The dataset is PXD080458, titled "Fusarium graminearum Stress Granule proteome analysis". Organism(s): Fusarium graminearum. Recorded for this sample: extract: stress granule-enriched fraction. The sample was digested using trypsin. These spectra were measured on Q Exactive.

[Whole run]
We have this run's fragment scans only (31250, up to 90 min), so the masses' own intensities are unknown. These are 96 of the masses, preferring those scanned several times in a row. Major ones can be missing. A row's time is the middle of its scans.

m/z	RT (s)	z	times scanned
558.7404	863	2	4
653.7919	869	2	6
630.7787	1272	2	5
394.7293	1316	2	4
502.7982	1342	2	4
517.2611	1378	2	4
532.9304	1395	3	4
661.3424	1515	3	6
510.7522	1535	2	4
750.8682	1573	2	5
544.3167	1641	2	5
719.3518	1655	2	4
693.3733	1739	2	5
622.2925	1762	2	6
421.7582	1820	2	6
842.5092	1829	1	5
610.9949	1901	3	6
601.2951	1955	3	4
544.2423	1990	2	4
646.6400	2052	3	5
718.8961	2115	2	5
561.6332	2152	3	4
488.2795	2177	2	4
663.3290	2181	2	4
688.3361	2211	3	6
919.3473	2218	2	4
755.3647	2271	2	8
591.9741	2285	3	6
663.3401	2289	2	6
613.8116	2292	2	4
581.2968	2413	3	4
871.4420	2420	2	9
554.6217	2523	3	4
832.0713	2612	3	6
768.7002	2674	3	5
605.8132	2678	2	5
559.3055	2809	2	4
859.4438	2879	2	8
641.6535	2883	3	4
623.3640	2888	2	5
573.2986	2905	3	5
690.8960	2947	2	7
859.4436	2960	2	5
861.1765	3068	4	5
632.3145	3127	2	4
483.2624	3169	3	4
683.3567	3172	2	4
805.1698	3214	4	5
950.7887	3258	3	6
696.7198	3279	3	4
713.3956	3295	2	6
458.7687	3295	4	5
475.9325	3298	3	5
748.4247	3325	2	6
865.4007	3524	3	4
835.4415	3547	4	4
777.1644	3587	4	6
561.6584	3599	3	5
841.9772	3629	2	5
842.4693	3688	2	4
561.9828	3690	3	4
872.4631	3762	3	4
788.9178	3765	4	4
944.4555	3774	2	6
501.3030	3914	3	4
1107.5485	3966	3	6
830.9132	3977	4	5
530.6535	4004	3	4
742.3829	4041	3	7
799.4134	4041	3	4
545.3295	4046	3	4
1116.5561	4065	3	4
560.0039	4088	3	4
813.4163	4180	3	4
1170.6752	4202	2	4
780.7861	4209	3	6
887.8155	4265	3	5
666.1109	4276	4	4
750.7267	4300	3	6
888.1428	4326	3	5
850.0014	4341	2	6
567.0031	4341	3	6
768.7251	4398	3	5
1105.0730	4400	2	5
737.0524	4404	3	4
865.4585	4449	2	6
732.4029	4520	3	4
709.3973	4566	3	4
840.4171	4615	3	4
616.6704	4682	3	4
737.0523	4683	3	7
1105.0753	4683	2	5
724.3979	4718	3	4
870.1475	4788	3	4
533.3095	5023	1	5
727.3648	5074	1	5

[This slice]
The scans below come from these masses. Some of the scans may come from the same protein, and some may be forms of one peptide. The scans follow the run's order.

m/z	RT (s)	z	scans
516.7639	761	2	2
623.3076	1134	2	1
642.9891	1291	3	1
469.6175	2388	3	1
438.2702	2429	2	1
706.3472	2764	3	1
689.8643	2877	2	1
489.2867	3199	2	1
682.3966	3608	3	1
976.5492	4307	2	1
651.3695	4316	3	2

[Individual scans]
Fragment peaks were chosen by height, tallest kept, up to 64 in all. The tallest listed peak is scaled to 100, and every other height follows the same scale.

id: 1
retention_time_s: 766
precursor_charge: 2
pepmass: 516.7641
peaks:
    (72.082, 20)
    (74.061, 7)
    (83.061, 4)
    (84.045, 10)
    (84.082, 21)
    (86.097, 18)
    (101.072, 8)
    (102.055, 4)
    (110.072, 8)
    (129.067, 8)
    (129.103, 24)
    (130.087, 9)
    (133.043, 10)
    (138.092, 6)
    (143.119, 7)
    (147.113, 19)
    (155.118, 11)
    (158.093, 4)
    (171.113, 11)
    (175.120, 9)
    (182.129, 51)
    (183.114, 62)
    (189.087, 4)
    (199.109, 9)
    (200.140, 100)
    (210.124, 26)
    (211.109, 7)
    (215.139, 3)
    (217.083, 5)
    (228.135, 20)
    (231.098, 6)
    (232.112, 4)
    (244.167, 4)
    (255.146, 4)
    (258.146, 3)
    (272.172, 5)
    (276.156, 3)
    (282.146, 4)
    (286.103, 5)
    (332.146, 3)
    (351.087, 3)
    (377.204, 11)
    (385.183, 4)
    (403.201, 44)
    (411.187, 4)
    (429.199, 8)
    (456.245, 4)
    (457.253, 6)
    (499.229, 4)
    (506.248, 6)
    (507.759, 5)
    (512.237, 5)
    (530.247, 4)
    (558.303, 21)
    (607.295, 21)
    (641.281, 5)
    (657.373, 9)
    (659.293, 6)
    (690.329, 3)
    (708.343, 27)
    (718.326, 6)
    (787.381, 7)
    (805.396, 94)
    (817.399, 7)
Peaks accounted for:
- y1 +K, 147.113
- y2 +E, 276.156
- y3 +T, 377.204
- y4 +E, 506.248
- y5 +T, 607.295
- y6 +T, 708.343
- y7 +P, 805.396
- y7++, 403.201
- b2 +QV, 228.135
- y1-H2O, 129.103
- y1-NH3, 130.087
- y2-H2O, 258.146
- y6-H2O, 690.329
- y7-H2O, 787.381
- b2-H2O, 210.124
- b2-NH3, 211.109
- a1, 101.072
- a2, 200.140
- parent-H2O++, 507.759
- internal PT-CO, 171.113
- internal PT, 199.109
- internal TE, 231.098
- internal TTE, 332.146
- internal PTTE, 429.199
- internal PTTET, 530.247
- internal PTTETE, 659.293
- immonium V, 72.082
- immonium T, 74.061
- immonium E-H2O, 84.045
- immonium K-NH3, 84.082
- immonium E, 102.055
Peptide: QVPTTETEK (prob. 0.99)
Source protein: Nudix hydrolase domain-containing protein (MDCFG202_LOCUS496381, A0A9N8RNF3, Gibberella zeae)

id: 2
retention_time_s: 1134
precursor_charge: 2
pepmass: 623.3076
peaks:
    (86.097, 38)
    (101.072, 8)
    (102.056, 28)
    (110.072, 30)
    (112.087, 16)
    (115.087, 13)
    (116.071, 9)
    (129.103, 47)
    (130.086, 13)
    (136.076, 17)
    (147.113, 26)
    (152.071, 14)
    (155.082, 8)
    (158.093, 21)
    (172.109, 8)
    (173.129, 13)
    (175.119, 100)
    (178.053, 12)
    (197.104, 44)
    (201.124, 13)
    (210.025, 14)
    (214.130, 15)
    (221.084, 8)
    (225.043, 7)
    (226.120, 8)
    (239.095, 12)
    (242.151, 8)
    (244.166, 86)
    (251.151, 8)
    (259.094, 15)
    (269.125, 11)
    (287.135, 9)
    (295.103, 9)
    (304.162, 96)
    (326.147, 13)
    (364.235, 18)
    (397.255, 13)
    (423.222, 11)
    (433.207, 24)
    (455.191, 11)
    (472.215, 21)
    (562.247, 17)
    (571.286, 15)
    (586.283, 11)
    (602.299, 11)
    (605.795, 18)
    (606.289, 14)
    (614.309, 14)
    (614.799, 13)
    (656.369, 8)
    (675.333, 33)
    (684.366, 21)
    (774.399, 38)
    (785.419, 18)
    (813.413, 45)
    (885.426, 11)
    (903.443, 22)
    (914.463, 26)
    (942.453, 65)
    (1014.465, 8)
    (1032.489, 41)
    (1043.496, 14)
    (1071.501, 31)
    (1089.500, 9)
Peaks accounted for:
- y1 +R, 175.119
- y2 +E, 304.162
- y3 +E, 433.207
- y4 +E, 562.247
- y5 +L, 675.333
- y6 +V, 774.399
- y7 +E, 903.443
- y8 +E, 1032.489
- b2 +GR, 214.130
- b4 +EE, 472.215
- b5 +V, 571.286
- b6 +L, 684.366
- b7 +E, 813.413
- b8 +E, 942.453
- b9 +E, 1071.501
- y1-NH3, 158.093
- y2-NH3, 287.135
- y7-H2O, 885.426
- y9-NH3++, 586.283
- b2-NH3, 197.104
- b3-NH3, 326.147
- b4-NH3, 455.191
- a7, 785.419
- a8, 914.463
- a9, 1043.496
- parent-H2O++, 614.309
- parent-NH3++, 614.799
- internal EE, 259.094
- immonium L/I, 86.097
- immonium E, 102.056
- immonium R-NH3, 112.087
Peptide: GREEVLEEER (prob. 0.99)
Source protein: Nudix hydrolase domain-containing protein (MDCFG202_LOCUS496381, A0A9N8RNF3, Gibberella zeae)

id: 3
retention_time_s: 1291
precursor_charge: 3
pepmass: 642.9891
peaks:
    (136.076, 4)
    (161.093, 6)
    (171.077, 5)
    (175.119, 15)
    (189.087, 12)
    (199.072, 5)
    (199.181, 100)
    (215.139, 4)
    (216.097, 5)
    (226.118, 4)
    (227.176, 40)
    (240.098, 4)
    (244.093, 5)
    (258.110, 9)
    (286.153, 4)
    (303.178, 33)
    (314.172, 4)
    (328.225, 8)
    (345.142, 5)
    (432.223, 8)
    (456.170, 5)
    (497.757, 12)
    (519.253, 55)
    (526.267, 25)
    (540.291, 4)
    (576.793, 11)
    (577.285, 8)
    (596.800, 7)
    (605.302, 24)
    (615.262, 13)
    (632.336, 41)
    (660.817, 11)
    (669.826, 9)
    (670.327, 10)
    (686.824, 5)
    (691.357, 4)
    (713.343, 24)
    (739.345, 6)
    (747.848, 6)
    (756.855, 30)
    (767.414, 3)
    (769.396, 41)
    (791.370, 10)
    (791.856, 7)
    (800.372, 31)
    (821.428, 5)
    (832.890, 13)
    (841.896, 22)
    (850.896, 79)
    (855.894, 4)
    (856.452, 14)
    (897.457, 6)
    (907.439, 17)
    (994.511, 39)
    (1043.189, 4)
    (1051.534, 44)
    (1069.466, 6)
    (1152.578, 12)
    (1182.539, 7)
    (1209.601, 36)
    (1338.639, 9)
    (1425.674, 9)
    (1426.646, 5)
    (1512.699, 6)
Peaks accounted for:
- y1 +R, 175.119
- y2 +Q, 303.178
- y3 +E, 432.223
- y4 +S, 519.253
- y5 +I, 632.336
- y6 +H, 769.396
- y7 +Q, 897.457
- y8 +P, 994.511
- y8++, 497.757
- y9 +G, 1051.534
- y9++, 526.267
- y10 +T, 1152.578
- y10++, 576.793
- y11 +G, 1209.601
- y11++, 605.302
- y12 +E, 1338.639
- y12++, 669.826
- y13 +S, 1425.674
- y13++, 713.343
- y14 +S, 1512.699
- y14++, 756.855
- y15++ +S, 800.372
- y16++ +T, 850.896
- y17++ +I, 907.439
- b2 +II, 227.176
- b3 +T, 328.225
- y2-NH3, 286.153
- y12-H2O++, 660.817
- y14-H2O++, 747.848
- y15-H2O++, 791.370
- y15-NH3++, 791.856
- y16-H2O++, 841.896
- a2, 199.181
- internal TS-CO, 161.093
- internal TS-H2O, 171.077
- internal TS, 189.087
- internal IT, 215.139
- internal GTG, 216.097
- internal PQ, 226.118
- internal EQ-H2O, 240.098
- internal EQ, 258.110
- internal SEQ, 345.142
- y12++ M+1, 670.327
Peptide: IITSSSEGTGPQHISEQR (prob. 0.99)
Source protein: Nudix hydrolase domain-containing protein (MDCFG202_LOCUS496381, A0A9N8RNF3, Gibberella zeae)

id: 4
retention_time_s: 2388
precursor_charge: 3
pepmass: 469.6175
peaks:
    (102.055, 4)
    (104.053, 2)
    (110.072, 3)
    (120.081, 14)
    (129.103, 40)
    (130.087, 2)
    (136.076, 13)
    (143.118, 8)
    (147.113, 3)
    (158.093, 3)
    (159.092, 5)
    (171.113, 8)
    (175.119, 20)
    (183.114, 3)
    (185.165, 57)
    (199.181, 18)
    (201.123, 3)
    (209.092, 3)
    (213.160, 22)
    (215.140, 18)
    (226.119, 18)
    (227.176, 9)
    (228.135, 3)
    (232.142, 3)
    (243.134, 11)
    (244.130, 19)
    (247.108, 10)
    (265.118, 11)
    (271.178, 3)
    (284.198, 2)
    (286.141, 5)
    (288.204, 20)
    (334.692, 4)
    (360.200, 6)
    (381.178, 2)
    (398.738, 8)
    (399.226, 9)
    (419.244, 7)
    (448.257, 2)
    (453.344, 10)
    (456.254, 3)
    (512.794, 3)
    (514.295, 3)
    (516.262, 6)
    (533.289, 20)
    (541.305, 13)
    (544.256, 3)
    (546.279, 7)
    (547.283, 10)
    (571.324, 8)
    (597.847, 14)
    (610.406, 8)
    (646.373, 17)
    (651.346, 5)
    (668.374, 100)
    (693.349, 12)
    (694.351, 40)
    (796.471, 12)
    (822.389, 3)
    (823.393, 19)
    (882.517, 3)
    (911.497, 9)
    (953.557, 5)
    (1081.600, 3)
Peaks accounted for:
- y1 +R, 175.119
- y2 +L, 288.204
- y4 +PE, 514.295
- y5 +G, 571.324
- y6 +P, 668.374
- y6++, 334.692
- y7 +K, 796.471
- y7++, 398.738
- y8 +D, 911.497
- y8++, 456.254
- y9++ +L, 512.794
- y10 +G, 1081.600
- y10++, 541.305
- y11++ +L, 597.847
- b2 +IV, 213.160
- y1-NH3, 158.093
- y2-NH3, 271.178
- y6-NH3, 651.346
- a2, 185.165
- internal LG-CO, 143.118
- internal LG, 171.113
- internal EL-CO, 215.140
- internal EL, 243.134
- internal DK, 244.130
- internal LGL, 284.198
- internal GLD, 286.141
- internal PGPE, 381.178
- internal LGLD, 399.226
- immonium E, 102.055
Peptide: IVLGLDKPGPELR (prob. 0.99)
Source protein: Nudix hydrolase domain-containing protein (MDCFG202_LOCUS496381, A0A9N8RNF3, Gibberella zeae)

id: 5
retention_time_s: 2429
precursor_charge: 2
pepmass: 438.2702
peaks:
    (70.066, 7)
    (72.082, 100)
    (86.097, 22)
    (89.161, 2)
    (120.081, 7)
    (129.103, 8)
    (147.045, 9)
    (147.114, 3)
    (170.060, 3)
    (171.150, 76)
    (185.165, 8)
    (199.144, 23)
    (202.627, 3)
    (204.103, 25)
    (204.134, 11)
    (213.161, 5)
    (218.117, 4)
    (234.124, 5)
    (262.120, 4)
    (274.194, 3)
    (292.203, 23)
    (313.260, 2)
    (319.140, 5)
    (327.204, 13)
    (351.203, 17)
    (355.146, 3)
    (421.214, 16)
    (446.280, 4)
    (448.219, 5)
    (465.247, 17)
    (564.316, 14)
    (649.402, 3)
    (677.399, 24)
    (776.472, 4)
Peaks accounted for:
- y1 +K, 147.114
- y2 +G, 204.134
- y3 +F, 351.203
- y4 +N, 465.247
- y5 +V, 564.316
- y6 +L, 677.399
- y7 +V, 776.472
- b2 +VV, 199.144
- y1-H2O, 129.103
- y4-NH3, 448.219
- a2, 171.150
- internal VL-CO, 185.165
- internal VL, 213.161
- internal NF-CO, 234.124
- internal NF, 262.120
- internal NFG, 319.140
- internal LVN, 327.204
- immonium V, 72.082
- immonium L/I, 86.097
- immonium F, 120.081
Peptide: VVLVNFGK (prob. 0.99)
Source protein: Nudix hydrolase domain-containing protein (MDCFG202_LOCUS496381, A0A9N8RNF3, Gibberella zeae)

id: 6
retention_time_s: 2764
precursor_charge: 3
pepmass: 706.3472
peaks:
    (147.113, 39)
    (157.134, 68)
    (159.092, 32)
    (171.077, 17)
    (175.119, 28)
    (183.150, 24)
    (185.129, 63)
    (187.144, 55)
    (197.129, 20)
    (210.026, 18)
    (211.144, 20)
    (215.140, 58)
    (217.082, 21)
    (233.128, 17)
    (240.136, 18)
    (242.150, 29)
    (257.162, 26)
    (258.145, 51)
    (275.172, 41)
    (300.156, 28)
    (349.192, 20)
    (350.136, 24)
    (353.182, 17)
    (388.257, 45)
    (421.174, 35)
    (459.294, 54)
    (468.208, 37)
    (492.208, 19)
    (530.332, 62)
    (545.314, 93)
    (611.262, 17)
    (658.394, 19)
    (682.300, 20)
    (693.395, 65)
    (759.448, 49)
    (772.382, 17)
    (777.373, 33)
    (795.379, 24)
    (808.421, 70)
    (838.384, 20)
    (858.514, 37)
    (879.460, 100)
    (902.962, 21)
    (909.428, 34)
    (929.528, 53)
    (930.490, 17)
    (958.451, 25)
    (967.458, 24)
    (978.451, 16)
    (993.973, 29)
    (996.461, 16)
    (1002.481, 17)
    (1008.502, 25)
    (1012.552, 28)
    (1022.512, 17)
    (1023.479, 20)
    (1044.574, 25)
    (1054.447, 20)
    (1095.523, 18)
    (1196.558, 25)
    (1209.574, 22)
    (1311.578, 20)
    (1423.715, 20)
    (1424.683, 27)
Peaks accounted for:
- y1 +K, 147.113
- y2 +Q, 275.172
- y3 +L, 388.257
- y4 +A, 459.294
- y5 +A, 530.332
- y6 +Y, 693.395
- y7 +D, 808.421
- y8 +A, 879.460
- y9 +E, 1008.502
- y11 +NS, 1209.574
- y13 +TL, 1423.715
- y18++, 1002.481
- b2 +IA, 185.129
- b3 +D, 300.156
- b7, 795.379
- b9 +LN, 1022.512
- y2-H2O, 257.162
- y2-NH3, 258.145
- y14-NH3++, 772.382
- y17-NH3++, 958.451
- y18-NH3++, 993.973
- b7-H2O, 777.373
- a2, 157.134
- internal TL-CO, 187.144
- internal TL-H2O, 197.129
- internal TL, 215.140
- internal SE, 217.082
- internal LQ, 242.150
- internal ADY, 350.136
- internal ADYA, 421.174
- immonium W, 159.092
Peptide: IADWAHTLNSEADYAALQK (prob. 0.99)
Source protein: Glyoxalase-like domain-containing protein (FUG_LOCUS323896, A0A2H3FWC9, Gibberella zeae)

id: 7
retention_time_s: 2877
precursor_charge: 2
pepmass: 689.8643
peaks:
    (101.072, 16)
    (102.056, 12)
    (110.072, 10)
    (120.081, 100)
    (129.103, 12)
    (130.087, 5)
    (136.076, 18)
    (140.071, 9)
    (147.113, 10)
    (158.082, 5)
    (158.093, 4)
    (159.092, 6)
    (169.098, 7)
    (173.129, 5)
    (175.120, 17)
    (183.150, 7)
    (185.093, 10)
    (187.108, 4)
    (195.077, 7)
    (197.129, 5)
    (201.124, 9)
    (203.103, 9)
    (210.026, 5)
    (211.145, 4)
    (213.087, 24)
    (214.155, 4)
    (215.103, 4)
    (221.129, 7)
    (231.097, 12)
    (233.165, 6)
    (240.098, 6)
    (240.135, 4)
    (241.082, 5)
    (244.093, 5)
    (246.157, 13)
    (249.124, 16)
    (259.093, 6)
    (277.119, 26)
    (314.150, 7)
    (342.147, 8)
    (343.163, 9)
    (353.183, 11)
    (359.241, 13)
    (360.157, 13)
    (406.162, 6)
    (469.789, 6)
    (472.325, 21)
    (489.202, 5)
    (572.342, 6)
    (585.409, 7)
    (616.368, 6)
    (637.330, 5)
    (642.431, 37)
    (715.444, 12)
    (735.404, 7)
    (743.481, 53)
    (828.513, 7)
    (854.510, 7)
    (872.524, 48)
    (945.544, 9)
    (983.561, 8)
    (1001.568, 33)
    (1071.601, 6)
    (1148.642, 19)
Peaks accounted for:
- y1 +R, 175.120
- y2 +A, 246.157
- y3 +L, 359.241
- y4 +L, 472.325
- y5 +I, 585.409
- y6 +G, 642.431
- y7 +T, 743.481
- y8 +E, 872.524
- y9 +E, 1001.568
- y10 +F, 1148.642
- b2 +ET, 231.097
- y1-NH3, 158.093
- y8-H2O, 854.510
- y9-H2O, 983.561
- b2-H2O, 213.087
- b3-H2O, 360.157
- b4-H2O, 489.202
- a1, 102.056
- a2, 203.103
- internal TF-CO, 221.129
- internal EE-H2O, 241.082
- internal TF, 249.124
- internal EE, 259.093
- internal FE, 277.119
- internal FEE, 406.162
- immonium F, 120.081
Peptide: ETFEETGILLAR (prob. 0.99)
Source protein: Nudix hydrolase domain-containing protein (MDCFG202_LOCUS496381, A0A9N8RNF3, Gibberella zeae)

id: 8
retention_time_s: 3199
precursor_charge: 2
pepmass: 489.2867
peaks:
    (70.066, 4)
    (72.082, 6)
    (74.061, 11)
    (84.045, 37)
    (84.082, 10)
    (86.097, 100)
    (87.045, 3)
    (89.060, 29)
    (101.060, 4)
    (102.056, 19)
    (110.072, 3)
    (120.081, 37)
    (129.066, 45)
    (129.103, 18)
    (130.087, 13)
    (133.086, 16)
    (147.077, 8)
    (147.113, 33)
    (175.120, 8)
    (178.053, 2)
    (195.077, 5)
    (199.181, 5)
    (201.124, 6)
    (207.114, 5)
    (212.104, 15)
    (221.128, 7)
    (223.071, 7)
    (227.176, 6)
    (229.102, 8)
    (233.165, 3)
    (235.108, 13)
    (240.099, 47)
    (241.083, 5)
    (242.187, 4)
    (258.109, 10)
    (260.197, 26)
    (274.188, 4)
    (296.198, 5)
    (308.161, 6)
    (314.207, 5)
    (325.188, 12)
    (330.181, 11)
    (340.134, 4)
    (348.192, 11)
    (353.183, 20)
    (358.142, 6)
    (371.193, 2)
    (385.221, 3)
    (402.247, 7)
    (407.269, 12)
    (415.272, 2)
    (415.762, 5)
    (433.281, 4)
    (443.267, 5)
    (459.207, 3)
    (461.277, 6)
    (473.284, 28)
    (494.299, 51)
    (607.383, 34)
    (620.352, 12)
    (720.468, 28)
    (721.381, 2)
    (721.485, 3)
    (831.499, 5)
Peaks accounted for:
- y1 +K, 147.113
- y2 +L, 260.197
- y3 +F, 407.269
- y4 +S, 494.299
- y5 +L, 607.383
- y6 +L, 720.468
- b2 +EQ, 258.109
- b3 +L, 371.193
- y1-H2O, 129.103
- y1-NH3, 130.087
- y2-H2O, 242.187
- y7-NH3, 831.499
- y7-H2O++, 415.762
- b2-H2O, 240.099
- b2-NH3, 241.083
- b3-H2O, 353.183
- a1, 102.056
- internal LL-CO, 199.181
- internal LS, 201.124
- internal SF-CO, 207.114
- internal LL, 227.176
- internal SF, 235.108
- internal LLS-H2O, 296.198
- internal LLS, 314.207
- internal LSF-H2O, 330.181
- internal LSF, 348.192
- internal LLSF, 461.277
- immonium E-H2O, 84.045
- immonium K-NH3, 84.082
- immonium L/I, 86.097
- immonium F, 120.081
Peptide: EQLLSFLK (prob. 0.99)
Source protein: Nudix hydrolase domain-containing protein (MDCFG202_LOCUS496381, A0A9N8RNF3, Gibberella zeae)

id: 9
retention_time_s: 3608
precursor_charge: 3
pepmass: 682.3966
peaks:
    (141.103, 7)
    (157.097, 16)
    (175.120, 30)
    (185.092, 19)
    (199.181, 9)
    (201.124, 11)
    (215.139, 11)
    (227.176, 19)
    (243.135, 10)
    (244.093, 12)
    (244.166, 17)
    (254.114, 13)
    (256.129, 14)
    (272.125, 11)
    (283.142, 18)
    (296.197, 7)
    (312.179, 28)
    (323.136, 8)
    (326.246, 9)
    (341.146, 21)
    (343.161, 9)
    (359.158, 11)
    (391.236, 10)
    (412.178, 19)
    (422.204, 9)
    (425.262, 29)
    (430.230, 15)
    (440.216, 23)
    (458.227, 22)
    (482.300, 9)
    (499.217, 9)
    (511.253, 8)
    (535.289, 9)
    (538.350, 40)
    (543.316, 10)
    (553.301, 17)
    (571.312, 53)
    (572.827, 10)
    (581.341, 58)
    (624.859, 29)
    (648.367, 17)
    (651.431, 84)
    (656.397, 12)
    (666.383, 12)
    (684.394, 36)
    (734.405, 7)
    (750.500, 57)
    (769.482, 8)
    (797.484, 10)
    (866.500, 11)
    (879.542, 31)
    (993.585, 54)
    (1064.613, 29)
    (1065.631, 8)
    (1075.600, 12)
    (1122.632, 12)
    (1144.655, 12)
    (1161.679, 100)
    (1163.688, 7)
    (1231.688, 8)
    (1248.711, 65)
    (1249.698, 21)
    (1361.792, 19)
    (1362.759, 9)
Peaks accounted for:
- y1 +R, 175.120
- y2 +H, 312.179
- y3 +L, 425.262
- y4 +L, 538.350
- y5 +L, 651.431
- y6 +V, 750.500
- y7 +E, 879.542
- y8 +N, 993.585
- y9 +A, 1064.613
- y10 +P, 1161.679
- y10++, 581.341
- y11 +S, 1248.711
- y11++, 624.859
- y12 +L, 1361.792
- b2 +PS, 185.092
- b3 +S, 272.125
- b4 +S, 359.158
- b5 +V, 458.227
- b6 +L, 571.312
- b7 +L, 684.394
- b8 +L, 797.484
- y10-NH3, 1144.655
- y10-NH3++, 572.827
- y11-NH3, 1231.688
- b3-H2O, 254.114
- b4-H2O, 341.146
- b5-H2O, 440.216
- b6-H2O, 553.301
- b7-H2O, 666.383
- b9-H2O, 866.500
- a2, 157.097
- a5, 430.230
- a6, 543.316
- a7, 656.397
- a8, 769.482
- internal LL-CO, 199.181
- internal LS, 201.124
- internal LL, 227.176
- internal NE, 244.093
- internal SPA, 256.129
- internal PAN, 283.142
- internal VLL, 326.246
- internal NEV, 343.161
- internal PANEV, 511.253
Peptide: PSSSVLLLSPANEVLLLHR (prob. 0.99)
Source protein: Nudix hydrolase domain-containing protein (MDCFG202_LOCUS496381, A0A9N8RNF3, Gibberella zeae)

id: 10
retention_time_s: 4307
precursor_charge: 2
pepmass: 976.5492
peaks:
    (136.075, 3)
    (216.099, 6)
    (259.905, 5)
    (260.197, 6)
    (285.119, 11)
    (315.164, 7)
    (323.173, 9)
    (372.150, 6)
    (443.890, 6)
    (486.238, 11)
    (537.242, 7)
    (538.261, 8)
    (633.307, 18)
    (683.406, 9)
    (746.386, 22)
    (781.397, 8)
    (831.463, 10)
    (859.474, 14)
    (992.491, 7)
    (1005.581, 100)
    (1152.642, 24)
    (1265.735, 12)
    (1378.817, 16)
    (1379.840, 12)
Peaks accounted for:
- y2 +LK, 260.197
- y5 +YFL, 683.406
- y8 +PPQ, 1005.581
- y9 +F, 1152.642
- y10 +L, 1265.735
- y11 +I, 1378.817
- internal TN, 216.099
- internal NSI, 315.164
- internal PPQ, 323.173
- internal PPQY, 486.238
- internal PPQYF, 633.307
- internal PPQYFL, 746.386
- immonium Y, 136.075
Peptide: ASTNSIILFPPQYFLLK (prob. 0.90)
Source protein: Nudix hydrolase domain-containing protein (MDCFG202_LOCUS496381, A0A9N8RNF3, Gibberella zeae)

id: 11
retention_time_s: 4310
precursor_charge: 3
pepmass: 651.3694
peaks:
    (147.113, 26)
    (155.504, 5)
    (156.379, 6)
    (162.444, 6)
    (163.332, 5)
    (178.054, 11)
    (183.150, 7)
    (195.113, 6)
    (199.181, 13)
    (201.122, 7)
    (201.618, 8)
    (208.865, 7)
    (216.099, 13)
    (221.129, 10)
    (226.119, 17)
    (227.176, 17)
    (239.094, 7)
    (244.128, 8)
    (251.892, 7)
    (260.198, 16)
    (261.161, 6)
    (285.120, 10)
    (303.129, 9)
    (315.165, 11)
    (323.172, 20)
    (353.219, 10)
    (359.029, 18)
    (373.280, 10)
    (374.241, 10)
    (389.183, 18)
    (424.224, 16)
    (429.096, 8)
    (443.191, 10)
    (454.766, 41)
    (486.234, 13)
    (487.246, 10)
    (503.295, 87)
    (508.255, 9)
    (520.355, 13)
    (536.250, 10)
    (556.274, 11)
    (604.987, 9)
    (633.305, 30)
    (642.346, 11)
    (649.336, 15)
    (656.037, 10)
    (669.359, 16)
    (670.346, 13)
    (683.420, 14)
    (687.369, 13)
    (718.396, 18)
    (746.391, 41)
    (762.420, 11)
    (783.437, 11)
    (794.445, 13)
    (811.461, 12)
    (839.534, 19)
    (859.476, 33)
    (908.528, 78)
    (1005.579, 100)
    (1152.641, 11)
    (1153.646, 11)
Same neutral mass as scan 10, at another charge and at about the same time. Recurring here: that scan's y2, y5, y8 and y9.
Peaks accounted for:
- y1 +K, 147.113
- y2 +L, 260.198
- y3 +L, 373.280
- y4 +F, 520.355
- y5 +Y, 683.420
- y7 +PQ, 908.528
- y7++, 454.766
- y8 +P, 1005.579
- y8++, 503.295
- y9 +F, 1152.641
- b7, 687.369
- y6-NH3, 794.445
- b5-H2O, 443.191
- b6-H2O, 556.274
- b7-H2O, 669.359
- b7-NH3, 670.346
- b8-NH3, 783.437
- internal PP, 195.113
- internal II-CO, 199.181
- internal SI, 201.122
- internal TN, 216.099
- internal PQ, 226.119
- internal II, 227.176
- internal LF, 261.161
- internal STN-H2O, 285.120
- internal STN, 303.129
- internal NSI, 315.165
- internal PPQ, 323.172
- internal PQY, 389.183
- internal YFL, 424.224
- internal PPQY, 486.234
- internal PQYF, 536.250
- internal PPQYF, 633.305
- internal PQYFL, 649.336
- internal PPQYFL, 746.391
- internal PQYFLL, 762.420
- y9 M+1, 1153.646
Peptide: ASTNSIILFPPQYFLLK (prob. 0.99)
Source protein: Nudix hydrolase domain-containing protein (MDCFG202_LOCUS496381, A0A9N8RNF3, Gibberella zeae)

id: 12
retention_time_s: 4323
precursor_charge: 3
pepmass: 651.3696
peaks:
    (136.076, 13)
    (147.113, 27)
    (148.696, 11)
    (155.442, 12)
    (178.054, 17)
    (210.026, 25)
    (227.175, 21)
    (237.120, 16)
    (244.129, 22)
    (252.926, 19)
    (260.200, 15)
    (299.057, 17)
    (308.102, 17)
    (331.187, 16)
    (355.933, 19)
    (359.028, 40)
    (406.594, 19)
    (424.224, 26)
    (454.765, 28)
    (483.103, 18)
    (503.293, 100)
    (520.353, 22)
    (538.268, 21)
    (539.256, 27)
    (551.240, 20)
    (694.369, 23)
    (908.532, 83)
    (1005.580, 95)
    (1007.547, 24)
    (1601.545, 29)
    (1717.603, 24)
Same precursor as scan 11 and at about the same time. The peaks in common include that scan's y1, y2, y4, y7, y7++, y8 and y8++.
Peaks accounted for:
- y1 +K, 147.113
- y2 +L, 260.200
- y4 +FL, 520.353
- y7 +PQY, 908.532
- y7++, 454.765
- y8 +P, 1005.580
- y8++, 503.293
- internal II, 227.175
- internal YFL, 424.224
- immonium Y, 136.076
Peptide: ASTNSIILFPPQYFLLK (prob. 0.90)
Source protein: Nudix hydrolase domain-containing protein (MDCFG202_LOCUS496381, A0A9N8RNF3, Gibberella zeae)

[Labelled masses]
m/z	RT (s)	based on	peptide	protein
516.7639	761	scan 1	QVPTTETEK	Nudix hydrolase domain-containing protein (A0A9N8RNF3)
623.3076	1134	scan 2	GREEVLEEER	Nudix hydrolase domain-containing protein (A0A9N8RNF3)
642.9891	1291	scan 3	IITSSSEGTGPQHISEQR	Nudix hydrolase domain-containing protein (A0A9N8RNF3)
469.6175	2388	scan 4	IVLGLDKPGPELR	Nudix hydrolase domain-containing protein (A0A9N8RNF3)
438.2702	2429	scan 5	VVLVNFGK	Nudix hydrolase domain-containing protein (A0A9N8RNF3)
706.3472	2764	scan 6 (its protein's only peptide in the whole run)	IADWAHTLNSEADYAALQK	Glyoxalase-like domain-containing protein (A0A2H3FWC9) (rests on one peptide)
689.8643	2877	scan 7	ETFEETGILLAR	Nudix hydrolase domain-containing protein (A0A9N8RNF3)
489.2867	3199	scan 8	EQLLSFLK	Nudix hydrolase domain-containing protein (A0A9N8RNF3)
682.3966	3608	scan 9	PSSSVLLLSPANEVLLLHR	Nudix hydrolase domain-containing protein (A0A9N8RNF3)
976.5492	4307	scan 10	ASTNSIILFPPQYFLLK	Nudix hydrolase domain-containing protein (A0A9N8RNF3)
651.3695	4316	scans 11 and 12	ASTNSIILFPPQYFLLK	Nudix hydrolase domain-containing protein (A0A9N8RNF3)

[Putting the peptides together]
- Scans 1, 2, 3, 4, 5, 7, 8, 9, 10, 11 and 12: 9 peptides of Nudix hydrolase domain-containing protein (MDCFG202_LOCUS496381, A0A9N8RNF3, Gibberella zeae). These scans cover residues 185-203, 251-262, 367-383, 388-422, 452-464, 475-482 and 492-501 of its 510 residues.